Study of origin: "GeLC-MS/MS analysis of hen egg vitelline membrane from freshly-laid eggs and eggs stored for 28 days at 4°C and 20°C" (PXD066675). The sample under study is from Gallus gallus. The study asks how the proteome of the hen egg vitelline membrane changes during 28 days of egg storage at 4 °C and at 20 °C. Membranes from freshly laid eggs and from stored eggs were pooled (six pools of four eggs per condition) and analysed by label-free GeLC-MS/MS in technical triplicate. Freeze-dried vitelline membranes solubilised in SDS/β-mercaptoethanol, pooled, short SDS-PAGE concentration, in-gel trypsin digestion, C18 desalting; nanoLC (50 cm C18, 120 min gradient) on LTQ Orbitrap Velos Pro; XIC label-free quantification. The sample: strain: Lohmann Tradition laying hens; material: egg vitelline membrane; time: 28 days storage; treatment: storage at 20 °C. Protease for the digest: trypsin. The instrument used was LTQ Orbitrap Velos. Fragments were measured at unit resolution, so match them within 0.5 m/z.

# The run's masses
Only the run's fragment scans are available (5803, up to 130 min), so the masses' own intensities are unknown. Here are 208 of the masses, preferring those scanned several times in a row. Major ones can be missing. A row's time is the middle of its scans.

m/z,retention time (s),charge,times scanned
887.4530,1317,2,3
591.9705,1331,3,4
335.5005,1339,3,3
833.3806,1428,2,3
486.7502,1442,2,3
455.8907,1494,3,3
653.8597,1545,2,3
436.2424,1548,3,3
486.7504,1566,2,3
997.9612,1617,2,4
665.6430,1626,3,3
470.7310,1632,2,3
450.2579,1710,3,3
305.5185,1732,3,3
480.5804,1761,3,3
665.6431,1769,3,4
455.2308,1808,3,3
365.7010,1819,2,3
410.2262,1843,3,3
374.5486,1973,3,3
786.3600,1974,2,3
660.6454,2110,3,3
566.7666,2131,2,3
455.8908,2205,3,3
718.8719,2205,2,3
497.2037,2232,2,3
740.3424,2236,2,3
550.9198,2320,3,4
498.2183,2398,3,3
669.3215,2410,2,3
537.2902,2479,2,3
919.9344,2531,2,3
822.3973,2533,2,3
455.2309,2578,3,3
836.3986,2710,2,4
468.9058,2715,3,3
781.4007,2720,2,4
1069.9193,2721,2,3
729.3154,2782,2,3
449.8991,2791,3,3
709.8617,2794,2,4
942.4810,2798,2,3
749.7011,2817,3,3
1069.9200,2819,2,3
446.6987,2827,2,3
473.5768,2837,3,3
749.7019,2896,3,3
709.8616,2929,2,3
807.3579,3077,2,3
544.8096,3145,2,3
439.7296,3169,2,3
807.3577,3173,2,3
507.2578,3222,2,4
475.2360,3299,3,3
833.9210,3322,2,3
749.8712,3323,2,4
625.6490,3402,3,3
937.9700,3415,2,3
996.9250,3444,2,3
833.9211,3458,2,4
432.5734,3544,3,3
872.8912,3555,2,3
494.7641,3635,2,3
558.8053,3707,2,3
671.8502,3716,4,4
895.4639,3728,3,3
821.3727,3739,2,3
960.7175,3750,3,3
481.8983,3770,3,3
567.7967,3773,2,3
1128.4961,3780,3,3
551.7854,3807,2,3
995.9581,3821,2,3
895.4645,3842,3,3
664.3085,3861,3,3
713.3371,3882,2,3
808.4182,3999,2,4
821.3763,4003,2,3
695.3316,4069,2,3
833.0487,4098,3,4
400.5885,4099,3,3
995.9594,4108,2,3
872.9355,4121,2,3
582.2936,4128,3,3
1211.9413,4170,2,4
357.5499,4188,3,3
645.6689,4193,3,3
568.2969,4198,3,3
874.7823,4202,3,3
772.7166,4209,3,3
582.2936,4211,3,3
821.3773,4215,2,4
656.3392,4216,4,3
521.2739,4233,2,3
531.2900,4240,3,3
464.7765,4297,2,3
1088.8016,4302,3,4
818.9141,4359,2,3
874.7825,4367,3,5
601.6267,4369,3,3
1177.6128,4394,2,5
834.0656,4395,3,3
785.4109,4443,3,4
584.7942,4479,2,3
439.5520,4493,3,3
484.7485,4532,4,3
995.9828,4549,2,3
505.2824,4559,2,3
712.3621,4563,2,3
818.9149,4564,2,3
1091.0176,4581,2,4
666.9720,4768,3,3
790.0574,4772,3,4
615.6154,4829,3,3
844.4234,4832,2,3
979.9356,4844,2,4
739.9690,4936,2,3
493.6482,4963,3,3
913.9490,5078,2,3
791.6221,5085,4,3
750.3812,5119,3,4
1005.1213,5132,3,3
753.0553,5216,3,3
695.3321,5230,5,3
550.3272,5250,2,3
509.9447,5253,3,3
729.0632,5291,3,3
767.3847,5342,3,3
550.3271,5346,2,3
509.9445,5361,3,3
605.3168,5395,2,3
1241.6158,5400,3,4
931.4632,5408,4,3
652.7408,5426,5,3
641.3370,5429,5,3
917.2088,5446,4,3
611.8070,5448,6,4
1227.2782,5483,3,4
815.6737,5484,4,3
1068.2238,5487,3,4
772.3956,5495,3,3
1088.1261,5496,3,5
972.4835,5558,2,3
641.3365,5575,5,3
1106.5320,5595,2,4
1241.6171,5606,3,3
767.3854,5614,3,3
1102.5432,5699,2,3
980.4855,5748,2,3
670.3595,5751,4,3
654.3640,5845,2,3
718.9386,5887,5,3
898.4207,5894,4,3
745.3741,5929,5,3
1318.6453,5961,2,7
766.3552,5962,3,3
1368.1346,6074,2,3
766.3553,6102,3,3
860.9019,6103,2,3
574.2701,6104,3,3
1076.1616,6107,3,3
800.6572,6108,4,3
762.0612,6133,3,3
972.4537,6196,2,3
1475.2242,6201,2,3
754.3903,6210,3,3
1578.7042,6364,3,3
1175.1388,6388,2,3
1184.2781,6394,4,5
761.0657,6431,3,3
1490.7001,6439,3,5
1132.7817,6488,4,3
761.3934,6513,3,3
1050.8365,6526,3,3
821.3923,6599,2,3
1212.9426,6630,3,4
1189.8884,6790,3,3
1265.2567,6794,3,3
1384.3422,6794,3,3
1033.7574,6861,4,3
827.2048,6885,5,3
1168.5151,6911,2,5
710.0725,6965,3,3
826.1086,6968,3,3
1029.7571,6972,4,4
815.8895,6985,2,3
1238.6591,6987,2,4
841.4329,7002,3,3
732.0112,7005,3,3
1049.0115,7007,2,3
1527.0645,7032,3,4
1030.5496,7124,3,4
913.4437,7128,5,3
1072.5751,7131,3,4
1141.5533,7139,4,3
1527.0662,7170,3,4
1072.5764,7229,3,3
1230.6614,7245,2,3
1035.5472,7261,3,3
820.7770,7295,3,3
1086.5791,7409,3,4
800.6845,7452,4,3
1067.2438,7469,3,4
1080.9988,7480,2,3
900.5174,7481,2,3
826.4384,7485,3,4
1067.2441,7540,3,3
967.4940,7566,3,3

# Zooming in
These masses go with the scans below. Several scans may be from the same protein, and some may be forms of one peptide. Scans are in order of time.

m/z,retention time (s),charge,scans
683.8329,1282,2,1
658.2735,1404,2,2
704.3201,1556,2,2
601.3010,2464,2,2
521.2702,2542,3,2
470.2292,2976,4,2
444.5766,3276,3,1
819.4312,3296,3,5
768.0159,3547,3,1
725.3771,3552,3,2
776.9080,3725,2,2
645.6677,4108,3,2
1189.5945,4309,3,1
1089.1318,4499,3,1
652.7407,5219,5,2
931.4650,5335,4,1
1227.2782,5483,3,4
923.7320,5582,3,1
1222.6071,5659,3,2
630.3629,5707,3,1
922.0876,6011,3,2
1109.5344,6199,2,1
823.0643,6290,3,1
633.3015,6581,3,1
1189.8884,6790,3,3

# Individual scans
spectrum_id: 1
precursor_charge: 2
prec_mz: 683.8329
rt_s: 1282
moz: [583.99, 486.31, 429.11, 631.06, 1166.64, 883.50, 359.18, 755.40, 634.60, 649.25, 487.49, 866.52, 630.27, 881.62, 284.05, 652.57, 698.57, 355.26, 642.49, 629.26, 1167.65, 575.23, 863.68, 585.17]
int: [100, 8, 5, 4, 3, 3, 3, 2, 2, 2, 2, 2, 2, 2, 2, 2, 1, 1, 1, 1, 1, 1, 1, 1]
Hits: {"VTPADQGPDPQNK": 0.99}
Source protein: Zona pellucida sperm-binding protein 3 (ZP3, P79762)
Peak assignments: {"486.31": "y4", "487.49": "y4 iso1", "583.99": "y11++", "634.60": "y12++", "755.40": "y7", "883.50": "y8", "1166.64": "y11", "1167.65": "y11 iso1"}

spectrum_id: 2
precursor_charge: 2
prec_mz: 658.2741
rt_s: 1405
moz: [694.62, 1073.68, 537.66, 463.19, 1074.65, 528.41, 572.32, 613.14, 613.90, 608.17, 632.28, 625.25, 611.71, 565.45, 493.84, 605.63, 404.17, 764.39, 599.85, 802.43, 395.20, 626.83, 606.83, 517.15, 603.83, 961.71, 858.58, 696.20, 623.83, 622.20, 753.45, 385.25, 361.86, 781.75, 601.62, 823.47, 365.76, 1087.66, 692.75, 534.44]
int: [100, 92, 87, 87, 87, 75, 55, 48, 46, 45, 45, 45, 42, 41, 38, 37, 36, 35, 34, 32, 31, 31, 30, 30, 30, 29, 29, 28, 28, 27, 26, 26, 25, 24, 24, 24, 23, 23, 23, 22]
Hits: {"LESYEC(cam)AC(cam)QR": 0.99}
Source protein: Agrin (AGRN, P31696)
Peak assignments: {"463.19": "y3", "493.84": "y7++", "534.44": "y4", "537.66": "y8++", "694.62": "y5", "823.47": "y6", "1073.68": "y8"}

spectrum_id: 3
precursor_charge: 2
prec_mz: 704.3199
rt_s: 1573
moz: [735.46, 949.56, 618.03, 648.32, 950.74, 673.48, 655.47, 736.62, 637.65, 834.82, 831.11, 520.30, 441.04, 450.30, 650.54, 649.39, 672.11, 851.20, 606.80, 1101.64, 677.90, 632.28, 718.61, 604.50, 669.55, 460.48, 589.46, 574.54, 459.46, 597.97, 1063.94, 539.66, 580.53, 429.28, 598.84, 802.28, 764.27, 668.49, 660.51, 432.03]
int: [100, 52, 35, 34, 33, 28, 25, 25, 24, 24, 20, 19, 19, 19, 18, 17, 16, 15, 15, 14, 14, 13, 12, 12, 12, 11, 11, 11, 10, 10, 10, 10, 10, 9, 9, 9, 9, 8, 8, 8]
Hits: {"SSGGGLDVSQTEDR": 0.90}
Source protein: Ig-like domain-containing protein (A0A8V0XEJ5)
Peak assignments: {"459.46": "b6", "520.30": "y4", "648.32": "y5", "649.39": "y5 iso1", "655.47": "b8-H2O", "673.48": "b8", "735.46": "y6", "736.62": "y6 iso1", "949.56": "y8", "950.74": "y8 iso1", "1101.64": "y10-H2O or b12-NH3"}

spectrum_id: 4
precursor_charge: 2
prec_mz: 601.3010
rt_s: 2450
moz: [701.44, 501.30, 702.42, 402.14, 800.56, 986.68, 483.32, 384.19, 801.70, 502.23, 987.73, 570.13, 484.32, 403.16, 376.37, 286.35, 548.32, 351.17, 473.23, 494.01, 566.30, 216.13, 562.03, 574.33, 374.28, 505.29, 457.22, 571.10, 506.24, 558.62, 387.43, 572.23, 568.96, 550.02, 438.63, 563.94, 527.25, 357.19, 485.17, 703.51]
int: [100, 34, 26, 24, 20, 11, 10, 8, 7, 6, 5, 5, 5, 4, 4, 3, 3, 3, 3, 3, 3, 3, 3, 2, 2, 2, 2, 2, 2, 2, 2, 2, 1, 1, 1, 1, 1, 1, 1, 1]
Hits: {"NTWVPVE(cam)GSR": 0.30, "something unlisted": 0.70}
Source protein: Zona pellucida sperm-binding protein 3 (ZP3, P79762), if the peptide is right
Peak assignments: {"216.13": "b2", "351.17": "y6++", "374.28": "a3", "384.19": "b3-H2O", "402.14": "b3", "403.16": "b3 iso1", "473.23": "a4", "483.32": "b4-H2O", "494.01": "y8++", "501.30": "b4", "502.23": "b4 iso1", "505.29": "y4", "701.44": "y6", "702.42": "y6 iso1", "800.56": "y7", "801.70": "y7 iso1", "986.68": "y8", "987.73": "y8 iso1"}

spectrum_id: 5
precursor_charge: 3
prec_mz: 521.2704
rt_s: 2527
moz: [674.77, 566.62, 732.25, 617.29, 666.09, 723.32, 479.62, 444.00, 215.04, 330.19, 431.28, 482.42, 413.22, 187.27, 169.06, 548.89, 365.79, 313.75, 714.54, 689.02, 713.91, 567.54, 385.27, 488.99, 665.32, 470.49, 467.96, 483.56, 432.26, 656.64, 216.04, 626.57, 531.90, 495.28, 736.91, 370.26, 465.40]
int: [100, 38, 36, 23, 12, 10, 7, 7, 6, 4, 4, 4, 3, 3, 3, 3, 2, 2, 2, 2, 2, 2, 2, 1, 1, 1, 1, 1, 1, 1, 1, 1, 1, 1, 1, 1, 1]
Hits: {"VDDTSSAFITPRPR": 0.99}
Source protein: Zona pellucida sperm-binding protein 3 (ZP3, P79762)
Peak assignments: {"187.27": "a2", "313.75": "y5++", "330.19": "b3", "413.22": "b4-H2O", "431.28": "b4", "432.26": "b4 iso1", "444.00": "y7++", "479.62": "y8++", "566.62": "y10++", "617.29": "y11++", "674.77": "y12++", "723.32": "y13-H2O++ or y13-NH3++", "732.25": "y13++"}

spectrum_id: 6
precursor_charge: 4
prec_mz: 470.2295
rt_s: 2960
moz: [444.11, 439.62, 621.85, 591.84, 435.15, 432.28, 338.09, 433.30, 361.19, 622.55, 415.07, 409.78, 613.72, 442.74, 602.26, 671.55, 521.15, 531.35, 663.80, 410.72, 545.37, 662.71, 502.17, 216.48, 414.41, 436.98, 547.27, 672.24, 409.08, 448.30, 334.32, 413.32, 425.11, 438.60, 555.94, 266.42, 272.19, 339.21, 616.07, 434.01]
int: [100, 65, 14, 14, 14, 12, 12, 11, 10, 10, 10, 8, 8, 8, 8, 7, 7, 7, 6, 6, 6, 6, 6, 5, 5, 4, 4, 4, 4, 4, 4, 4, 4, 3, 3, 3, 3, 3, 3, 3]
Hits: {"ETSSAAKSNDSPRDSVAR": 0.75, "something unlisted": 0.25}
Source protein: Hyccin PI4KA lipid kinase complex subunit 2 (FAM126B, A0A8V1A085), if the peptide is right
Peak assignments: {"338.09": "b7++", "432.28": "y4", "444.11": "y8++", "602.26": "y11++"}

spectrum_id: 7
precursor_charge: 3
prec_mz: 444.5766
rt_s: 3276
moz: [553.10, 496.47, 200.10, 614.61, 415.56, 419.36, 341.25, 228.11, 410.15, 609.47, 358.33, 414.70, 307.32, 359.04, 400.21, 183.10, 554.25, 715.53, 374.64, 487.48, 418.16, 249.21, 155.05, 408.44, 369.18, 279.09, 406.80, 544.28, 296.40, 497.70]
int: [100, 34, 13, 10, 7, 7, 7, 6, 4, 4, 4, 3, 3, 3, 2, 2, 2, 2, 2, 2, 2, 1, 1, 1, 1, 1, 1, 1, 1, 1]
Hits: {"NLIYITC(cam)H(cam)LK": 0.70, "something unlisted": 0.30}
Source protein: Zona pellucida sperm-binding protein 3 (ZP3, P79762), if the peptide is right
Peak assignments: {"200.10": "a2", "341.25": "b3", "358.33": "y5++", "414.70": "y6++", "496.47": "y7++", "553.10": "y8++", "609.47": "y9++", "614.61": "y4"}

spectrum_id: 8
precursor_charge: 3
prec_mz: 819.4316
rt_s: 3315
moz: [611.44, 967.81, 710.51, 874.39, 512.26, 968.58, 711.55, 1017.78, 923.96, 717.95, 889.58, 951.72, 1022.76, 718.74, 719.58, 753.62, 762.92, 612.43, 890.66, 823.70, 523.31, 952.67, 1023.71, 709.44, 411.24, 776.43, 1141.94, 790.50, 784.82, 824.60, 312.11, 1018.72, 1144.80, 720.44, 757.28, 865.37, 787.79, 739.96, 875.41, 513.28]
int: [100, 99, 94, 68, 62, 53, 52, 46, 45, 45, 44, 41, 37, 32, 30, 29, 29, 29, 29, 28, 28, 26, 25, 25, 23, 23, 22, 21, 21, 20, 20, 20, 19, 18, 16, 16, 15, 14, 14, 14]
Hits: {"AVAGSHPVAVQC(cam)QEAQLVVTVHR": 0.99}
Source protein: Zona pellucida sperm-binding protein 3 (ZP3, P79762)
Peak assignments: {"312.11": "y2", "411.24": "y3", "512.26": "y4", "513.28": "y4 iso1", "523.31": "b6", "611.44": "y5", "612.43": "y5 iso1", "710.51": "y6", "711.55": "y6 iso1", "717.95": "b14++", "753.62": "b15++", "762.92": "y21+++", "784.82": "y13++", "790.50": "b9", "823.70": "y7", "874.39": "b17++", "889.58": "b10", "890.66": "b10 iso1", "923.96": "b18++", "951.72": "y8", "952.67": "y8 iso1", "967.81": "y17++", "1017.78": "b11", "1018.72": "b11 iso1", "1022.76": "y9", "1141.94": "b22++"}

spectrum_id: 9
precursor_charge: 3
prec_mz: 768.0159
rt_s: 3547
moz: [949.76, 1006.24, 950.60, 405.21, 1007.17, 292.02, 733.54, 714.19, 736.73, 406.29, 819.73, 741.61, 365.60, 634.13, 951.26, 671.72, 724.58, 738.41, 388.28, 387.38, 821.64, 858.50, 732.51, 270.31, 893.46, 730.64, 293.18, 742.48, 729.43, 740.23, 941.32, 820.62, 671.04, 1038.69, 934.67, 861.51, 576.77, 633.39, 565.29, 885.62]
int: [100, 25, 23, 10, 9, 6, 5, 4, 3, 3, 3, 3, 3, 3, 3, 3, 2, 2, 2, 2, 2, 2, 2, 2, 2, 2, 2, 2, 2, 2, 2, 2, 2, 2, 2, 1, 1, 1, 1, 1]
Hits: {"YKIPYVGC(cam)FHGANETTC(cam)ER": 0.90}
Source protein: HEP21 secreted LY6/PLAUR domain containing, MHCB region (HEP21, E6N1V2)
Peak assignments: {"292.02": "b2", "388.28": "b3-NH3", "405.21": "b3", "406.29": "b3 iso1", "741.61": "y12++", "819.73": "y14++", "949.76": "y16++", "1006.24": "y17++"}

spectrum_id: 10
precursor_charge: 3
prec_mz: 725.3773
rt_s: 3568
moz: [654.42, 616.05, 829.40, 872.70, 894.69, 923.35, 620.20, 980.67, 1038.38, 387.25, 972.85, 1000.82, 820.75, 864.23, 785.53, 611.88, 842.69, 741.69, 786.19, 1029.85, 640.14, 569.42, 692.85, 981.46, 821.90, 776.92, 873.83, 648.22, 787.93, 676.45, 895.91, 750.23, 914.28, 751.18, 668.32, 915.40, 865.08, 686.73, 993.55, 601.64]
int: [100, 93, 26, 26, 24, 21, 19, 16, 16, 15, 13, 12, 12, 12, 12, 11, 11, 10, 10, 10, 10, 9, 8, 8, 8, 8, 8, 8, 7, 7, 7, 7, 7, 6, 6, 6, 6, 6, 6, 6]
Compared with scan 5, this peptide measures about 612.32 Da heavier. Moved by the same mass, divided by the ion's charge: scan 5's y5++ to 620.20 (y10++ here), y7++ to 750.23 (y12++ here), y8++ to 785.53 (y13++ here), y10++ to 872.70 (y15++ here), y11++ to 923.35 (y16++ here).
Hits: {"VDDTSSAFITPRPREDVLR": 0.99}
Source protein: Zona pellucida sperm-binding protein 3 (ZP3, P79762)
Peak assignments: {"387.25": "y3", "569.42": "y9++", "616.05": "y16+++", "620.20": "y10++", "654.42": "y17+++", "750.23": "y12++", "785.53": "y13++", "829.40": "y14++", "872.70": "y15++", "894.69": "b16++", "923.35": "y16++", "980.67": "y17++", "1000.82": "b18++", "1038.38": "y18++"}

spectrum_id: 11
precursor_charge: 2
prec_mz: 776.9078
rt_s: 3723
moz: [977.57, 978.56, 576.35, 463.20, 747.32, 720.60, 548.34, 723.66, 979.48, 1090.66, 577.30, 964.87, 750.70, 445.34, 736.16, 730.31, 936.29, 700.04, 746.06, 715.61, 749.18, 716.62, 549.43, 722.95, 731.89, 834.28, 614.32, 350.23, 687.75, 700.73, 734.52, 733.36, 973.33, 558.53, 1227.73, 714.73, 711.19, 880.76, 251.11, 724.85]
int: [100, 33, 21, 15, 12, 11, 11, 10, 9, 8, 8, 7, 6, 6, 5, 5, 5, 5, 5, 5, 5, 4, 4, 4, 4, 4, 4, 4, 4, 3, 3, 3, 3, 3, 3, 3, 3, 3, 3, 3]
Hits: {"IPDHIPQYTAELR": 0.99}
Source protein: Slit homolog 2 protein (SLIT2, A0A8V0Y6V4)
Peak assignments: {"445.34": "b4-H2O", "463.20": "b4", "548.34": "a5", "576.35": "b5", "577.30": "b5 iso1", "614.32": "y10++", "720.60": "y12++", "734.52": "y6-H2O", "977.57": "y8", "978.56": "y8 iso1", "1090.66": "y9", "1227.73": "y10"}

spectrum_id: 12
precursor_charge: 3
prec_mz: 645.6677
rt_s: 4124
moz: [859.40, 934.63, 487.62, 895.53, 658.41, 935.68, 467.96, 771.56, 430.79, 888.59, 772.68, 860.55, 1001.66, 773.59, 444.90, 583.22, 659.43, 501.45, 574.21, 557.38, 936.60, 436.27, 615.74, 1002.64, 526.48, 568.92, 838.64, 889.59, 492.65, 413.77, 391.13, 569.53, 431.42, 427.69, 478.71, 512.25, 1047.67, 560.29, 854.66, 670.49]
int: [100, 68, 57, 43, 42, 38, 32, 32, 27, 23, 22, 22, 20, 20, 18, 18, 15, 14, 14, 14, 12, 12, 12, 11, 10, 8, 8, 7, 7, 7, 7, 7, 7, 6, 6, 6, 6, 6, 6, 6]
Hits: {"FAGDNRNLIYITC(cam)HLK": 0.99}
Source protein: Zona pellucida sperm-binding protein 3 (ZP3, P79762)
Peak assignments: {"444.90": "b8++", "467.96": "y7++", "501.45": "b9++", "557.38": "y4", "583.22": "b10++", "658.41": "y5", "659.43": "y5 iso1", "771.56": "y6", "838.64": "b14++", "859.40": "y14++", "888.59": "b8", "889.59": "b8 iso1", "934.63": "y7", "935.68": "y7 iso1", "1001.66": "b9", "1002.64": "b9 iso1", "1047.67": "y8"}

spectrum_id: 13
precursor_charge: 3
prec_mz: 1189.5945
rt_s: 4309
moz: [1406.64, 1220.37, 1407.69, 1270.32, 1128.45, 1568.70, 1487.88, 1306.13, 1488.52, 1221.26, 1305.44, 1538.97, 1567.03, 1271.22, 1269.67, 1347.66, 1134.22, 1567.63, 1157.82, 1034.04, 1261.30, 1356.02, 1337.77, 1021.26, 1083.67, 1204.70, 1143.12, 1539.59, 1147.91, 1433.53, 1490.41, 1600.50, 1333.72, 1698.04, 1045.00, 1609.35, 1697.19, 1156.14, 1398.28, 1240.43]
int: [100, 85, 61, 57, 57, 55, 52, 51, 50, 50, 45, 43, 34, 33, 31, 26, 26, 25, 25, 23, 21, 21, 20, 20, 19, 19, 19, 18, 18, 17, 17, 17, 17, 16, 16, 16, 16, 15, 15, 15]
Hits: no reliable match

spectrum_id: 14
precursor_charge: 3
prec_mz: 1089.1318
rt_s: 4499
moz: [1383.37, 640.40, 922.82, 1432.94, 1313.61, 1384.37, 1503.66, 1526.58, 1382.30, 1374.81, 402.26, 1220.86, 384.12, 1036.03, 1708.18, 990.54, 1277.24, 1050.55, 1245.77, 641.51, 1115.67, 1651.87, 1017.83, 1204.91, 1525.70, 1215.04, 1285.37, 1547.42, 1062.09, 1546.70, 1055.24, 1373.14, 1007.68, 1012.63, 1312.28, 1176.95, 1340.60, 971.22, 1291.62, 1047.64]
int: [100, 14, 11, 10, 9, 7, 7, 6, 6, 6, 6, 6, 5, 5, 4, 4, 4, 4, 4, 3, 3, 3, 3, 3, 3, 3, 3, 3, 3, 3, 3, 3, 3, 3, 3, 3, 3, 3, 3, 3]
Hits: {"NTWVPVEGSRDVC(cam)NC(cam)C(cam)ETGN(deam)C(cam)EPPALSR": 0.55, "NTWVPVEGSRDVC(cam)N(deam)C(cam)C(cam)ETGNC(cam)EPPALSR": 0.30, "something unlisted": 0.15}
Source protein: Zona pellucida sperm-binding protein 3 (ZP3, P79762)
Peak assignments, taking the likeliest candidate: {"402.26": "b3", "640.40": "y6", "641.51": "y6 iso1", "922.82": "y24+++", "1220.86": "y21++", "1285.37": "y22++", "1313.61": "b22++ or y12-H2O", "1340.60": "b12", "1383.37": "y24++", "1432.94": "y25++", "1525.70": "y26++", "1651.87": "y14"}

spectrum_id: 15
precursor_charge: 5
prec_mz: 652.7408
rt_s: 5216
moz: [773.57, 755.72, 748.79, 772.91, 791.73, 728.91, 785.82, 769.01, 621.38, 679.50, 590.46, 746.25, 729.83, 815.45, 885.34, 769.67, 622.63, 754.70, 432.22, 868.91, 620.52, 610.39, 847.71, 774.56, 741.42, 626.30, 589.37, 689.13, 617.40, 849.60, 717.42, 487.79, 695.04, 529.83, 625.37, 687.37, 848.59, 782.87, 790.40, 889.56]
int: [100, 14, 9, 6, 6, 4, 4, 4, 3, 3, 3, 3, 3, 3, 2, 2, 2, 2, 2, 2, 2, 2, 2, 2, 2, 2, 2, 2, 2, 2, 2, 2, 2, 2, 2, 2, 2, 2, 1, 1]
Hits: {"AVAGSHPVAVQC(cam)QE(cam)AQLVVTVHRDLFGTGR": 0.35, "something unlisted": 0.65}
Source protein: Zona pellucida sperm-binding protein 3 (ZP3, P79762), if the peptide is right
Peak assignments: {"748.79": "y19+++"}

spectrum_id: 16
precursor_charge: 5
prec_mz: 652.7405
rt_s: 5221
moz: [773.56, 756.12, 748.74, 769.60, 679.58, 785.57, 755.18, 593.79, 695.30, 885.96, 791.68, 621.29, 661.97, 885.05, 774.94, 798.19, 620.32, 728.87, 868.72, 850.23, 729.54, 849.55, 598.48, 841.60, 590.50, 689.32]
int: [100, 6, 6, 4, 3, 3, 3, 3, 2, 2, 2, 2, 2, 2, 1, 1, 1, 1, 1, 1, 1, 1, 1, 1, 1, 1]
Hits: {"AVAGSH(cam)PVAVQC(cam)QEAQLVVTVHRDLFGTGR": 0.20, "AVAGSHPVAVQC(cam)QE(cam)AQLVVTVHRDLFGTGR": 0.15, "something unlisted": 0.65}
Source protein: Zona pellucida sperm-binding protein 3 (ZP3, P79762), if the peptide is right
Peak assignments, taking the likeliest candidate: {"679.58": "y12++", "785.57": "y14++"}

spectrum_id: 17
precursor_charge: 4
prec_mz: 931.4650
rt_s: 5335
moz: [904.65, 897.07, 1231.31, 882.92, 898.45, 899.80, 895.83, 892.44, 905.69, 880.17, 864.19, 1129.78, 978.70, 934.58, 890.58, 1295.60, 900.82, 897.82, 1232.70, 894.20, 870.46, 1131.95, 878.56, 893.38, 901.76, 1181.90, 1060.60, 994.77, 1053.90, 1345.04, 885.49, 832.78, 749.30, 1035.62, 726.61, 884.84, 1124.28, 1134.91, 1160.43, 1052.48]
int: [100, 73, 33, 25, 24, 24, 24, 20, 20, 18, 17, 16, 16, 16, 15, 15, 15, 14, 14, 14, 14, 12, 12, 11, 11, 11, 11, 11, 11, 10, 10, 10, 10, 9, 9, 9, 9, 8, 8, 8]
Hits: {"HSSLNAAHNTVTFAAGLHEC(cam)GSVVQVTPD(cam)TLIYR": 0.35, "something unlisted": 0.65}
Source protein: Zona pellucida sperm-binding protein 3 (ZP3, P79762), if the peptide is right
Peak assignments: {"726.61": "b14++", "897.07": "b26+++", "934.58": "y7", "1035.62": "y8", "1181.90": "b23++", "1231.31": "b24++"}

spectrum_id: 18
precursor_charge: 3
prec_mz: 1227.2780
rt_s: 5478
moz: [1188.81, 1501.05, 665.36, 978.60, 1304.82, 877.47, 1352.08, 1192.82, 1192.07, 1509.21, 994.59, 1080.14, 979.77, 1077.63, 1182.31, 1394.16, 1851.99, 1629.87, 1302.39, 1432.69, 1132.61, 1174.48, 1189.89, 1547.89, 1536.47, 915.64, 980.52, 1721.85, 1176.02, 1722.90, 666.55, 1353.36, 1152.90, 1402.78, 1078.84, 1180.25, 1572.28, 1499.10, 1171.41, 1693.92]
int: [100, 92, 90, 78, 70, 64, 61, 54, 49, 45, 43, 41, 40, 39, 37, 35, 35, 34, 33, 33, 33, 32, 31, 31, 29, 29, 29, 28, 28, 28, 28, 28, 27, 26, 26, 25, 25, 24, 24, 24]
Hits: {"HSSLNAAHNTVTFAAGLHEC(pam)GSVVQVTPDTLIYR": 0.40, "something unlisted": 0.60}
Source protein: Zona pellucida sperm-binding protein 3 (ZP3, P79762), if the peptide is right
Peak assignments: {"665.36": "y5", "666.55": "y5 iso1", "877.47": "y7", "915.64": "b18++", "978.60": "y8", "979.77": "y8 iso1", "994.59": "y17++", "1077.63": "y9", "1132.61": "b11", "1152.90": "y32+++", "1176.02": "y33-H2O+++ or y33-NH3+++", "1188.81": "b23++", "1302.39": "b25++", "1304.82": "y11", "1352.08": "b26++", "1547.89": "y14", "1721.85": "y15", "1722.90": "y15 iso1"}

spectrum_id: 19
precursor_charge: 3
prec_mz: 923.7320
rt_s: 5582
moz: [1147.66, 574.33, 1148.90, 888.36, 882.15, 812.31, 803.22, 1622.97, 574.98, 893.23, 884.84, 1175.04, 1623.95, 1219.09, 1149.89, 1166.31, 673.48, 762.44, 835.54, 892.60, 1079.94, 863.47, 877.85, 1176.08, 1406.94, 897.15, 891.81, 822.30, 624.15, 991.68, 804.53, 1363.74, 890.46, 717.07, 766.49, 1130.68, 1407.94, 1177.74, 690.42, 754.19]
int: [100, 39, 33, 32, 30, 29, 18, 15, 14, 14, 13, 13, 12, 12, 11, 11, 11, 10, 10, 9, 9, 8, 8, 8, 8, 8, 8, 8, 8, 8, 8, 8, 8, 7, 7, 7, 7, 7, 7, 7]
Hits: {"KSDC(cam)GEWQWSVC(cam)VPTNGDC(cam)GLGTR": 0.90}
Source protein: Pleiotrophin (PTN, P32760)
Peak assignments: {"574.33": "y11++", "624.15": "y12++", "762.44": "b12++", "803.22": "b13-H2O++", "812.31": "b13++", "835.54": "y8", "863.47": "b7", "991.68": "b8", "1130.68": "y11-NH3", "1147.66": "y11", "1177.74": "b9", "1219.09": "b21++", "1363.74": "b11"}

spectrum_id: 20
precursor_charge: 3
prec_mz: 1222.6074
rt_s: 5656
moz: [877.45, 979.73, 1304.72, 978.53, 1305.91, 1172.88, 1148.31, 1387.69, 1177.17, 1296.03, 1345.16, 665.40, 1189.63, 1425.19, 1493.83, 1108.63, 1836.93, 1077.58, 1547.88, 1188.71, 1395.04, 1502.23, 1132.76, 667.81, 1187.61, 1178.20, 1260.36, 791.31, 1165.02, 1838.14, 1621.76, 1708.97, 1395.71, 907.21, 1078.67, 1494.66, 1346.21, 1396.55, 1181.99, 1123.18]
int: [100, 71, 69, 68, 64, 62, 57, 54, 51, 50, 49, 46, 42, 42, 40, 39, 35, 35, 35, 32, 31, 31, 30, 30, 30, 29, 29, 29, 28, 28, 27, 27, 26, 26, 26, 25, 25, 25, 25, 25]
Hits: {"HSSLNAAHNTVTFAAGLHEC(cam)GSVVQVTPDTLIYR": 0.90}
Source protein: Zona pellucida sperm-binding protein 3 (ZP3, P79762)
Peak assignments: {"665.40": "y5", "877.45": "y7", "978.53": "y8", "979.73": "b19++", "1077.58": "y9", "1078.67": "y9 iso1", "1123.18": "b22-H2O++", "1148.31": "y32+++", "1165.02": "b33+++", "1177.17": "y33+++", "1181.99": "b23++", "1304.72": "y11", "1305.91": "y11 iso1", "1395.04": "b27++", "1425.19": "y26++", "1547.88": "y14", "1621.76": "y30++", "1836.93": "y16"}

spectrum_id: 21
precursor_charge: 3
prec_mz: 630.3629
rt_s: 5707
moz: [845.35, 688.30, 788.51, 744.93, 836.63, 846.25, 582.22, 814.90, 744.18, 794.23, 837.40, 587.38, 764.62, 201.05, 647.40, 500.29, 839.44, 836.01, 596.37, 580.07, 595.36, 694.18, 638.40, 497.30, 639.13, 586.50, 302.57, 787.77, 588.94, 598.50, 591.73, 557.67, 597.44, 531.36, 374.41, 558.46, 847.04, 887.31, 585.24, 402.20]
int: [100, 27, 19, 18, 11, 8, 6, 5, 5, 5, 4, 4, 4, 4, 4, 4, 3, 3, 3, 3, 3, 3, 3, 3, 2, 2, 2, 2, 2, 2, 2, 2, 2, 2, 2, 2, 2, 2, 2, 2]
Hits: {"SLNSLVLYGNKITELPK": 0.99}
Source protein: Slit homolog 2 protein (SLIT2, A0A8V0Y6V4)
Peak assignments: {"201.05": "b2", "402.20": "b4", "497.30": "b5-H2O", "500.29": "y9++", "587.38": "y5", "596.37": "b6-H2O", "638.40": "y11++", "688.30": "y12++", "744.93": "y13++", "845.35": "y15++"}

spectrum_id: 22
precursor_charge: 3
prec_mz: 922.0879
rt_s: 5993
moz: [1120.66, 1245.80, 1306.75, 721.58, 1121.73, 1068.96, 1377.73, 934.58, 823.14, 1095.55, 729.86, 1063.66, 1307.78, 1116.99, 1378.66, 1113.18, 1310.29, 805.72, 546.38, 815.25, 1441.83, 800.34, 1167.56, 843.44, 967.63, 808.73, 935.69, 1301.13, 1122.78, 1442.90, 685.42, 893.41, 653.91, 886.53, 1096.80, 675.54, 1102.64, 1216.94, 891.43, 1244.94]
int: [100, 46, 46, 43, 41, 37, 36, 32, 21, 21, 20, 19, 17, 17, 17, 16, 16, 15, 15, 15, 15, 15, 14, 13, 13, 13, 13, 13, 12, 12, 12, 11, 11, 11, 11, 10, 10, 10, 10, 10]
Hits: {"QFGAEC(cam)KYQFQAWGEC(cam)DLNTALK": 0.90}
Source protein: Pleiotrophin (PTN, P32760)
Peak assignments: {"546.38": "y5", "653.91": "y11++", "729.86": "b12++", "823.14": "b13++", "934.58": "y8", "935.69": "y8 iso1", "1063.66": "y9", "1095.55": "b9-NH3", "1102.64": "y10-H2O", "1116.99": "y18++", "1120.66": "y10", "1121.73": "y10 iso1", "1216.94": "y20++", "1306.75": "y11", "1307.78": "y11 iso1", "1377.73": "y12", "1378.66": "y12 iso1"}

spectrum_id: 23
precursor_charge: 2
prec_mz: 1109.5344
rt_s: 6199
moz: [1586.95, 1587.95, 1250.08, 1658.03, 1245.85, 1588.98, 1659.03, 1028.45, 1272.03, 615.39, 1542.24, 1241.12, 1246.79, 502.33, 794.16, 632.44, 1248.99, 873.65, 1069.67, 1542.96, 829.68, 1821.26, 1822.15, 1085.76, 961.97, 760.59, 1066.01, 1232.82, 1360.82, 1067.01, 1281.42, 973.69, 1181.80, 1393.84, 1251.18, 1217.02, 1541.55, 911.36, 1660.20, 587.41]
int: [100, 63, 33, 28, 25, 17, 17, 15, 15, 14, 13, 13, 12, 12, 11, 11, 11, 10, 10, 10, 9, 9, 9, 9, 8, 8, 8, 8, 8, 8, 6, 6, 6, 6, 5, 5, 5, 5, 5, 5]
Hits: {"IGNIYAPEDC(cam)PDLC(cam)VNIVR": 0.90}
Source protein: Vitellogenin-2 (VTG2, P02845)
Peak assignments: {"615.39": "b6-NH3", "632.44": "b6", "760.59": "y6", "794.16": "y13++", "829.68": "y14++", "873.65": "y7", "911.36": "y15++", "973.69": "b9", "1085.76": "y9", "1245.85": "y10", "1246.79": "y10 iso1", "1360.82": "y11", "1586.95": "y13", "1587.95": "y13 iso1", "1658.03": "y14", "1659.03": "y14 iso1"}

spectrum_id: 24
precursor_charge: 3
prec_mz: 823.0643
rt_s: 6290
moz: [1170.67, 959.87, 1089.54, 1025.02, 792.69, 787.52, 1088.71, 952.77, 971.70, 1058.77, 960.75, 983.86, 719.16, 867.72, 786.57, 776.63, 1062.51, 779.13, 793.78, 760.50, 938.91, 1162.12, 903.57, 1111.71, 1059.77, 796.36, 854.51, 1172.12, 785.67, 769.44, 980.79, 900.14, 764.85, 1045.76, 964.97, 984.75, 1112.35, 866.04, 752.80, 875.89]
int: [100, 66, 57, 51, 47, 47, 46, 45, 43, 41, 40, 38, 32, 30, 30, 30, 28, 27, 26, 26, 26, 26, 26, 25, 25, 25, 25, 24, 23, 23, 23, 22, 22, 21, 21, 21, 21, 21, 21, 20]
Hits: {"KYSFEC(cam)TDGSSFVDEIEKVVK": 0.90}
Source protein: Slit homolog 2 protein (SLIT2, A0A8V0Y6V4)
Peak assignments: {"719.16": "y13++", "776.63": "y14++", "959.87": "y8", "960.75": "y8 iso1", "971.70": "y17++", "1058.77": "y9", "1059.77": "y9 iso1", "1088.71": "b9 or y19++", "1111.71": "b19++"}

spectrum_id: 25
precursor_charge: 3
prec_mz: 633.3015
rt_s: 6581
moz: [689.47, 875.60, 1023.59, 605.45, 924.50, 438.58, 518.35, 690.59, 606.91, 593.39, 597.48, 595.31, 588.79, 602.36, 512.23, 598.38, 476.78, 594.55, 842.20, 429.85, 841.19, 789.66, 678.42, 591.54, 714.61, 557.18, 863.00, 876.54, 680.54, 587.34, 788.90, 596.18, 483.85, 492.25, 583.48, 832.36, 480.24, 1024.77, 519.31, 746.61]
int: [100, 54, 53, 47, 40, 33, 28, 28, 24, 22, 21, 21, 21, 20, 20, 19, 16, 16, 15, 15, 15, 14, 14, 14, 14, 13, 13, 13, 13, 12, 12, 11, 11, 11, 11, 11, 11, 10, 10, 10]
Hits: {"C(cam)GYVLSEDVWGNPVFR": 0.99}
Source protein: Long intergenic non-protein coding RNA 954 (LINC00954, A0A8V0XAA5)
Peak assignments: {"438.58": "y7++", "480.24": "b4", "518.35": "y4", "519.31": "y4 iso1", "593.39": "b5", "605.45": "b10++", "680.54": "b6", "689.47": "y6", "690.59": "y6 iso1", "788.90": "b14++", "841.19": "y14++", "875.60": "y7", "876.54": "y7 iso1", "924.50": "b8", "1023.59": "b9", "1024.77": "b9 iso1"}

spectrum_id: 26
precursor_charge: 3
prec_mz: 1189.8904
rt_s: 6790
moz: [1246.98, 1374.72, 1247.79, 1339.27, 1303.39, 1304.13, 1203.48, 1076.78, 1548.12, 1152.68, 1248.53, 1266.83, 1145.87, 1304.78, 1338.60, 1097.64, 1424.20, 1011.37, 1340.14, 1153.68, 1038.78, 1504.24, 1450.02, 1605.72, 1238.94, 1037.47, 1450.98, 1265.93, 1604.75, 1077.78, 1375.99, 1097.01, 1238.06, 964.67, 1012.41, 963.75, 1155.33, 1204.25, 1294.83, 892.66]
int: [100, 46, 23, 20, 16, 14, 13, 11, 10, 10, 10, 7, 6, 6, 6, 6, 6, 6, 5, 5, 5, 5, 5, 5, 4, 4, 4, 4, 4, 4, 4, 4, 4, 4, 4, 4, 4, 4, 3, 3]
Hits: {"LFVDSC(cam)VAALSPDGDSSPHYAIIDFNGC(cam)LVDGR": 0.90}
Source protein: Zona pellucida sperm-binding protein 3 (ZP3, P79762)
Peak assignments: {"892.66": "b8", "963.75": "b9", "1011.37": "y18++", "1076.78": "b10", "1077.78": "b10 iso1", "1152.68": "y10", "1153.68": "y10 iso1", "1203.48": "y22++", "1246.98": "y23++", "1265.93": "y11", "1303.39": "y24++", "1375.99": "b13", "1450.02": "y13", "1450.98": "y13 iso1"}

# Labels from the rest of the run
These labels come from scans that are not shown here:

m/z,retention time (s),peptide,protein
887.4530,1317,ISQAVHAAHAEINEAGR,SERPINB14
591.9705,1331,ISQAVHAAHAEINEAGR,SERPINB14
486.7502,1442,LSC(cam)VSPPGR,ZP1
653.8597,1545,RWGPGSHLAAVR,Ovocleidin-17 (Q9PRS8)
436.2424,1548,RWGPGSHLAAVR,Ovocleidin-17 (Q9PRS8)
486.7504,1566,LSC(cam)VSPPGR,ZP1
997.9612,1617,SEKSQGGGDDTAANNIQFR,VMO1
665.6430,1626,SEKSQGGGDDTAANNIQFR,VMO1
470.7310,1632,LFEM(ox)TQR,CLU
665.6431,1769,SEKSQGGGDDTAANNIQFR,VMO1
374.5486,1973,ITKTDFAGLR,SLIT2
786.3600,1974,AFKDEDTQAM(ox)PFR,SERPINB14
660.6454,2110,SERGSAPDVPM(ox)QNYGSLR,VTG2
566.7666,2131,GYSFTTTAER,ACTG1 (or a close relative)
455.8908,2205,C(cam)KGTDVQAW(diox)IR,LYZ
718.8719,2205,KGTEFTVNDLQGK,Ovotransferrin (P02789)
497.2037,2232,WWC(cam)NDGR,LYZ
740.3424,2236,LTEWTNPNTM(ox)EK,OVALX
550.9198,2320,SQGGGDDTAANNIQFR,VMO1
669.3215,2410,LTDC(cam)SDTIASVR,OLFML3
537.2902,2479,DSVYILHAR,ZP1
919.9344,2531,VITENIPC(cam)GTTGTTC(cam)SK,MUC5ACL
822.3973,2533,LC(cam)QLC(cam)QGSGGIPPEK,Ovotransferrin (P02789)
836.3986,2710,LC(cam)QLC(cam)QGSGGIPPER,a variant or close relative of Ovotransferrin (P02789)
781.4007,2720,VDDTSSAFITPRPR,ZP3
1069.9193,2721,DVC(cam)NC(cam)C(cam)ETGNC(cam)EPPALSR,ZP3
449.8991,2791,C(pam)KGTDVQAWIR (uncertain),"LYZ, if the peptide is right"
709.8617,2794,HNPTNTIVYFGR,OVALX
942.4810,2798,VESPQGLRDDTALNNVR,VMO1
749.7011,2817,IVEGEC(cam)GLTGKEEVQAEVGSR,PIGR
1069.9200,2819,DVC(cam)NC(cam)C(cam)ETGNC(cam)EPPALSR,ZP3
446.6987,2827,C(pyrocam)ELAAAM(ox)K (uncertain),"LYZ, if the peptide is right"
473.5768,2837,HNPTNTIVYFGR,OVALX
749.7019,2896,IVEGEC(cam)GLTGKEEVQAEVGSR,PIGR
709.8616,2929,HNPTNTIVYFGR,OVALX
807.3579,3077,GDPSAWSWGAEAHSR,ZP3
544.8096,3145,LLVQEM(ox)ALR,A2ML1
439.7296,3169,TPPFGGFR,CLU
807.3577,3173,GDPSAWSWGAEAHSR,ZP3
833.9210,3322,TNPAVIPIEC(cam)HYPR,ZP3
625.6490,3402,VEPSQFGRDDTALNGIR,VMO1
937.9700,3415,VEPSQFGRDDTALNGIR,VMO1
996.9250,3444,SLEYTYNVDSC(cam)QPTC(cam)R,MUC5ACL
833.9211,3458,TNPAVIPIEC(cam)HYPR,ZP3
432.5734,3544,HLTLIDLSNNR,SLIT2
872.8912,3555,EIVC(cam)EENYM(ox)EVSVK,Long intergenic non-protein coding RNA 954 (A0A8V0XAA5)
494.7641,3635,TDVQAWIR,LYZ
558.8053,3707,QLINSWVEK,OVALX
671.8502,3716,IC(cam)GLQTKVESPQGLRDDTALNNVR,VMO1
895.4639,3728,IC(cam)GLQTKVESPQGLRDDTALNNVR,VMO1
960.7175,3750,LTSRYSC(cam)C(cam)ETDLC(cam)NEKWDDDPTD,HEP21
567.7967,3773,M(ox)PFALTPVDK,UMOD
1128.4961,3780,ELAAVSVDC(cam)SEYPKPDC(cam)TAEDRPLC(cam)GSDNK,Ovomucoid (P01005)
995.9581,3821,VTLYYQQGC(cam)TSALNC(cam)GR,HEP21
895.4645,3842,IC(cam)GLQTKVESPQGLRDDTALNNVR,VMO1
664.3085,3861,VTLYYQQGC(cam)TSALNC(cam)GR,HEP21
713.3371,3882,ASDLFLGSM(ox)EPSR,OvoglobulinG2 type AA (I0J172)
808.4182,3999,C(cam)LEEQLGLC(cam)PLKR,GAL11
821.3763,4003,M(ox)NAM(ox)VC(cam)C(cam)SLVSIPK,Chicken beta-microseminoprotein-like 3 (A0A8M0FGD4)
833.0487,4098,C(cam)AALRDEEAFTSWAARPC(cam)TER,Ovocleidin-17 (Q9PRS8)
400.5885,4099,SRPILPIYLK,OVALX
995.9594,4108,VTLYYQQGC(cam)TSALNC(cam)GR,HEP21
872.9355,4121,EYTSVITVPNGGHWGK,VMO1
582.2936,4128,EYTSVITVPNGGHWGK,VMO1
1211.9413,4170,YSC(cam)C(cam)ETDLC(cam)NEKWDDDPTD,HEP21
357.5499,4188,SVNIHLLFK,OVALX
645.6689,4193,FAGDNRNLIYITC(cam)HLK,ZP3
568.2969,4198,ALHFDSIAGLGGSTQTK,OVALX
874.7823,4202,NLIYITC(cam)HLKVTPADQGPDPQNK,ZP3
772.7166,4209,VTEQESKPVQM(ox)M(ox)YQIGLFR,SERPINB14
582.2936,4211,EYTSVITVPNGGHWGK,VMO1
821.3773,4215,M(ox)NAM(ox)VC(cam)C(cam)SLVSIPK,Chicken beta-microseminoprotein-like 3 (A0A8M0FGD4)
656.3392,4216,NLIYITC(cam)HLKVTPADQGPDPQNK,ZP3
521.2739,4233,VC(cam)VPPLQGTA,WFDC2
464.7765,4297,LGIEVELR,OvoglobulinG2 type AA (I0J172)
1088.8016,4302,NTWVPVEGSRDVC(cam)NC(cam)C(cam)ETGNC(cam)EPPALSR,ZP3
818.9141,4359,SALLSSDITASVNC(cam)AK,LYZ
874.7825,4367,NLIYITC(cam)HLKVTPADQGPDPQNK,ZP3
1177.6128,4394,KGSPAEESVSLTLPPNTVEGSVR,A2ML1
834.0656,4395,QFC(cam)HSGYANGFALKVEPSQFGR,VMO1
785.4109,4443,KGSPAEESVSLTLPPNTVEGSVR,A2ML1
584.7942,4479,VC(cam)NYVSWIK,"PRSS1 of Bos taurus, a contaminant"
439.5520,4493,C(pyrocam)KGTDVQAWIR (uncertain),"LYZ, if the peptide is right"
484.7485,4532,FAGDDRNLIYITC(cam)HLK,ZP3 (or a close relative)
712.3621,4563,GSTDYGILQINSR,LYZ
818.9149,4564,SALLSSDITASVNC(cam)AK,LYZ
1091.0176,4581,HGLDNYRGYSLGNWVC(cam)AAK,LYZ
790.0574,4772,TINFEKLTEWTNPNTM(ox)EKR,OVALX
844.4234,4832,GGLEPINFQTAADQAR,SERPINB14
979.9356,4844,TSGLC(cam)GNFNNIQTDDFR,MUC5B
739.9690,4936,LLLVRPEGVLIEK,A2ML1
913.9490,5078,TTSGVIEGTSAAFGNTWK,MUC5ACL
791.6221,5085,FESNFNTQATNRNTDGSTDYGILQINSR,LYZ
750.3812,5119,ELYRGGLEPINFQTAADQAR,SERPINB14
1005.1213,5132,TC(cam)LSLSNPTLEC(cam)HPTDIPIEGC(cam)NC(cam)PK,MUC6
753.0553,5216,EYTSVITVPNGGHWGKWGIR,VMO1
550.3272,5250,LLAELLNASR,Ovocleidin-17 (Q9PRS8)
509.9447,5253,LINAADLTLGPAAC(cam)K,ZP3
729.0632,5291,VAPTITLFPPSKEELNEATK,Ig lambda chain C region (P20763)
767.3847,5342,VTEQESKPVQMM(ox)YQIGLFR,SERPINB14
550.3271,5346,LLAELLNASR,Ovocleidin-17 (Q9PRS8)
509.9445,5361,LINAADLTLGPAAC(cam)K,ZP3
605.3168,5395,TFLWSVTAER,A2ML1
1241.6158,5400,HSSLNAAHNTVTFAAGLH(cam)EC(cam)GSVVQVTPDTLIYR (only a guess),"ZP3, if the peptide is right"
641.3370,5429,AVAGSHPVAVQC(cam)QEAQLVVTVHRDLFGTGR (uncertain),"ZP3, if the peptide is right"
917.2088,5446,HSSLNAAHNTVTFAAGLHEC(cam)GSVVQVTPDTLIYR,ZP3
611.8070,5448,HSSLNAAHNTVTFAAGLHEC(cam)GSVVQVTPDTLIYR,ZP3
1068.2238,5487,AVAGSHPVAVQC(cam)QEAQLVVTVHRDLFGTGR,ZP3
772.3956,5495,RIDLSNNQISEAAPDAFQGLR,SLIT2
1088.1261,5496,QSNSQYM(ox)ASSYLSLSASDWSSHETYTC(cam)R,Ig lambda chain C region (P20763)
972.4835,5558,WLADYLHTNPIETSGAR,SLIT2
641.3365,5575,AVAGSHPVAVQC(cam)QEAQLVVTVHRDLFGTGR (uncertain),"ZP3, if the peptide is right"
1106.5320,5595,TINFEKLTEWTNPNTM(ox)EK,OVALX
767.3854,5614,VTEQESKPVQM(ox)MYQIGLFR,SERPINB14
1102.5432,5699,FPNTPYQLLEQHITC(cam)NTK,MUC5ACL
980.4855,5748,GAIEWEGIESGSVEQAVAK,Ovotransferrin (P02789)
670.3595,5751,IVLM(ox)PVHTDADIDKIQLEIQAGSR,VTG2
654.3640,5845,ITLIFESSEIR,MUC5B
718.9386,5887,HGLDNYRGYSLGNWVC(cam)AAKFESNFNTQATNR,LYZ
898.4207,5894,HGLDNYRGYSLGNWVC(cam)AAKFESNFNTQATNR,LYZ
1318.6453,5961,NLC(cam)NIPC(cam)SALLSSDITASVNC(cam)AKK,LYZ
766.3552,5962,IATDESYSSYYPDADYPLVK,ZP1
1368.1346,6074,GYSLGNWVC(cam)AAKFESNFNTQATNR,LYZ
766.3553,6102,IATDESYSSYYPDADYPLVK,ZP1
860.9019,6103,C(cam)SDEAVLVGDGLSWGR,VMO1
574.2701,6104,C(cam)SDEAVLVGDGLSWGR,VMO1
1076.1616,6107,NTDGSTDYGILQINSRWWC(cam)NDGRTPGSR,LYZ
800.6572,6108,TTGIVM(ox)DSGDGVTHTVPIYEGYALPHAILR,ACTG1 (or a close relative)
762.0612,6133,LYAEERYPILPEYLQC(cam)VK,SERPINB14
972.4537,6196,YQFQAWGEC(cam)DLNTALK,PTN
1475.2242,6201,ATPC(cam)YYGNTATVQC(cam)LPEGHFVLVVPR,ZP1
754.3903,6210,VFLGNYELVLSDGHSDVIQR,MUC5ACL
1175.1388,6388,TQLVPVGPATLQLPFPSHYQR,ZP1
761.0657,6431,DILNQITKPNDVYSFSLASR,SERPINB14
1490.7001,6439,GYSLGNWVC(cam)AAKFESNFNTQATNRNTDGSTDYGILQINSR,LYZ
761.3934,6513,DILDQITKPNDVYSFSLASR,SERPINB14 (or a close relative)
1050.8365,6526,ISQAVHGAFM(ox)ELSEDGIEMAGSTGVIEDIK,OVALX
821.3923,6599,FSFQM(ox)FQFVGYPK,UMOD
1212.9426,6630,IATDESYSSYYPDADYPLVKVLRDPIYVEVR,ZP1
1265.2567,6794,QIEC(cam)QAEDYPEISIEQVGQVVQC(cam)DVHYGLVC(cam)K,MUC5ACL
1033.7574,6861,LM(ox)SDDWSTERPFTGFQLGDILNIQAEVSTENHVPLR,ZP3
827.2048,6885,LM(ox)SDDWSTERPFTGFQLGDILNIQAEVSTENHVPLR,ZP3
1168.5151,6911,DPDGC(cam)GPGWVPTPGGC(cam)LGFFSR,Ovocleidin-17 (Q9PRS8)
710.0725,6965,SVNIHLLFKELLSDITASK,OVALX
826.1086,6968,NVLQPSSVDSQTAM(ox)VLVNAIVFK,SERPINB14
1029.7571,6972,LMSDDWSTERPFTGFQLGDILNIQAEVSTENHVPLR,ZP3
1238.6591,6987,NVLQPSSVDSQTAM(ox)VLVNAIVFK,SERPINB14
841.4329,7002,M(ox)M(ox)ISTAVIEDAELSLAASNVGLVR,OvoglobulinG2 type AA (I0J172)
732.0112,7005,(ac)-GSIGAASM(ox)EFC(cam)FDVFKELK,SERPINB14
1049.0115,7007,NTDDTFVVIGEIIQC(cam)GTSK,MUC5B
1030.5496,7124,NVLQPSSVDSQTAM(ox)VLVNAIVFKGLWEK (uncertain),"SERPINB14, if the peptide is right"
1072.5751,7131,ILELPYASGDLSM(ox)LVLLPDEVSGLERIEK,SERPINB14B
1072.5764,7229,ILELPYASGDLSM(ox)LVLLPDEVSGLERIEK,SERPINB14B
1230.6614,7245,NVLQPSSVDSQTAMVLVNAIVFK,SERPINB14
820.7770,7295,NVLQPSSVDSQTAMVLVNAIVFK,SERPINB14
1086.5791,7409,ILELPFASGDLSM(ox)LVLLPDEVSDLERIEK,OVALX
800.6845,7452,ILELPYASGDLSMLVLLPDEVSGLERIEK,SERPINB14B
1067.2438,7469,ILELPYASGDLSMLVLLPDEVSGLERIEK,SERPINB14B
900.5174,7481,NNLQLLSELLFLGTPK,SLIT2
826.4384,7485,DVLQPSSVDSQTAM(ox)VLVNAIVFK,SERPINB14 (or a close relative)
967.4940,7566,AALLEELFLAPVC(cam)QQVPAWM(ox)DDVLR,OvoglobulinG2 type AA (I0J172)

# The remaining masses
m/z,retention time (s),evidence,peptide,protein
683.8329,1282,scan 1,VTPADQGPDPQNK,ZP3
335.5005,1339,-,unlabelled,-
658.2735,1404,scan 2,LESYEC(cam)AC(cam)QR,AGRN
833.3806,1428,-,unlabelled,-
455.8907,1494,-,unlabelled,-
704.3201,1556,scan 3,SSGGGLDVSQTEDR,Ig-like domain-containing protein (A0A8V0XEJ5)
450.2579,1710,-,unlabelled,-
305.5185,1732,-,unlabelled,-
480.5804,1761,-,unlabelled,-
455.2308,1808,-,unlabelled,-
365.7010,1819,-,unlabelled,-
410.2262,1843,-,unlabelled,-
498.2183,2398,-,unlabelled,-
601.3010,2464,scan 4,NTWVPVE(cam)GSR (only a guess),"ZP3, if the peptide is right"
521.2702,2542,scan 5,VDDTSSAFITPRPR,ZP3
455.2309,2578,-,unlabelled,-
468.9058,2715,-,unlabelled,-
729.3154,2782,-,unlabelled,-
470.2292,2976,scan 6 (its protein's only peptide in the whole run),ETSSAAKSNDSPRDSVAR (uncertain),"FAM126B, if the peptide is right (rests on one peptide)"
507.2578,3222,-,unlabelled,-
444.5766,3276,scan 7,NLIYITC(cam)H(cam)LK (uncertain),"ZP3, if the peptide is right"
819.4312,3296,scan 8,AVAGSHPVAVQC(cam)QEAQLVVTVHR,ZP3
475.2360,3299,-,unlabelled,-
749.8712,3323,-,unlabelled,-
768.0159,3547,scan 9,YKIPYVGC(cam)FHGANETTC(cam)ER,HEP21
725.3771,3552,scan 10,VDDTSSAFITPRPREDVLR,ZP3
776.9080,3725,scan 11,IPDHIPQYTAELR,SLIT2
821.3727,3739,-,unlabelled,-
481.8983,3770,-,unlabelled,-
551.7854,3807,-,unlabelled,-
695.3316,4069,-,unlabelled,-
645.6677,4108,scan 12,FAGDNRNLIYITC(cam)HLK,ZP3
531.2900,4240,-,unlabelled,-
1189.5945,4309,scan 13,unlabelled,-
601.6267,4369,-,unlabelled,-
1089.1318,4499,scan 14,NTWVPVEGSRDVC(cam)NC(cam)C(cam)ETGN(deam)C(cam)EPPALSR (site uncertain),ZP3
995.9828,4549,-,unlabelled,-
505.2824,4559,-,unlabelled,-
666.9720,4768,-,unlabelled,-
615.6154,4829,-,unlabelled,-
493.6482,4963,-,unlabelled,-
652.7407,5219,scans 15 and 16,AVAGSHPVAVQC(cam)QE(cam)AQLVVTVHRDLFGTGR (only a guess),"ZP3, if the peptide is right"
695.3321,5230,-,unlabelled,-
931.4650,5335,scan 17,HSSLNAAHNTVTFAAGLHEC(cam)GSVVQVTPD(cam)TLIYR (only a guess),"ZP3, if the peptide is right"
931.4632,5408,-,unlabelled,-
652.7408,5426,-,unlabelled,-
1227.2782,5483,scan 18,HSSLNAAHNTVTFAAGLHEC(pam)GSVVQVTPDTLIYR (only a guess),"ZP3, if the peptide is right"
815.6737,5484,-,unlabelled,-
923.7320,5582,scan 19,KSDC(cam)GEWQWSVC(cam)VPTNGDC(cam)GLGTR,PTN
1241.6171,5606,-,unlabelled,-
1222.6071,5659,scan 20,HSSLNAAHNTVTFAAGLHEC(cam)GSVVQVTPDTLIYR,ZP3
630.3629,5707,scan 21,SLNSLVLYGNKITELPK,SLIT2
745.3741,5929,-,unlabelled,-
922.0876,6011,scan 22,QFGAEC(cam)KYQFQAWGEC(cam)DLNTALK,PTN
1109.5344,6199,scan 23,IGNIYAPEDC(cam)PDLC(cam)VNIVR,VTG2
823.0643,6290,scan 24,KYSFEC(cam)TDGSSFVDEIEKVVK,SLIT2
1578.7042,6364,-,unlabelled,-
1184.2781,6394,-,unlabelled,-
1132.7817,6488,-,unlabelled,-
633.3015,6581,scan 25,C(cam)GYVLSEDVWGNPVFR,Long intergenic non-protein coding RNA 954 (A0A8V0XAA5)
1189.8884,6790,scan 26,LFVDSC(cam)VAALSPDGDSSPHYAIIDFNGC(cam)LVDGR,ZP3
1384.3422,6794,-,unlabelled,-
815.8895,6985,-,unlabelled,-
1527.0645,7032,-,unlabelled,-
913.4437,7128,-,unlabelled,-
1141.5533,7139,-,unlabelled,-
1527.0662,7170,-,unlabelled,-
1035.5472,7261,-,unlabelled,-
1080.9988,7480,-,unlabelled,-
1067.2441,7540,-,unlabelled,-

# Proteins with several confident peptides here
- Scans 1, 5, 8, 10, 12, 14, 20 and 26: 8 peptides of Zona pellucida sperm-binding protein 3 (ZP3, P79762). These scans cover residues 47-69, 92-125, 224-275, 283-311 and 320-347 of its 437 residues. Scans 4, 7, 15, 16, 17 and 18 may belong here too.
- Scans 11, 21 and 24: 3 peptides of Slit homolog 2 protein (SLIT2, A0A8V0Y6V4). These scans cover residues 352-368, 522-534 and 1505-1525 of its 1533 residues.
- Scans 19 and 22: 2 peptides of Pleiotrophin (PTN, P32760). These scans cover residues 42-65 and 92-114 of its 165 residues.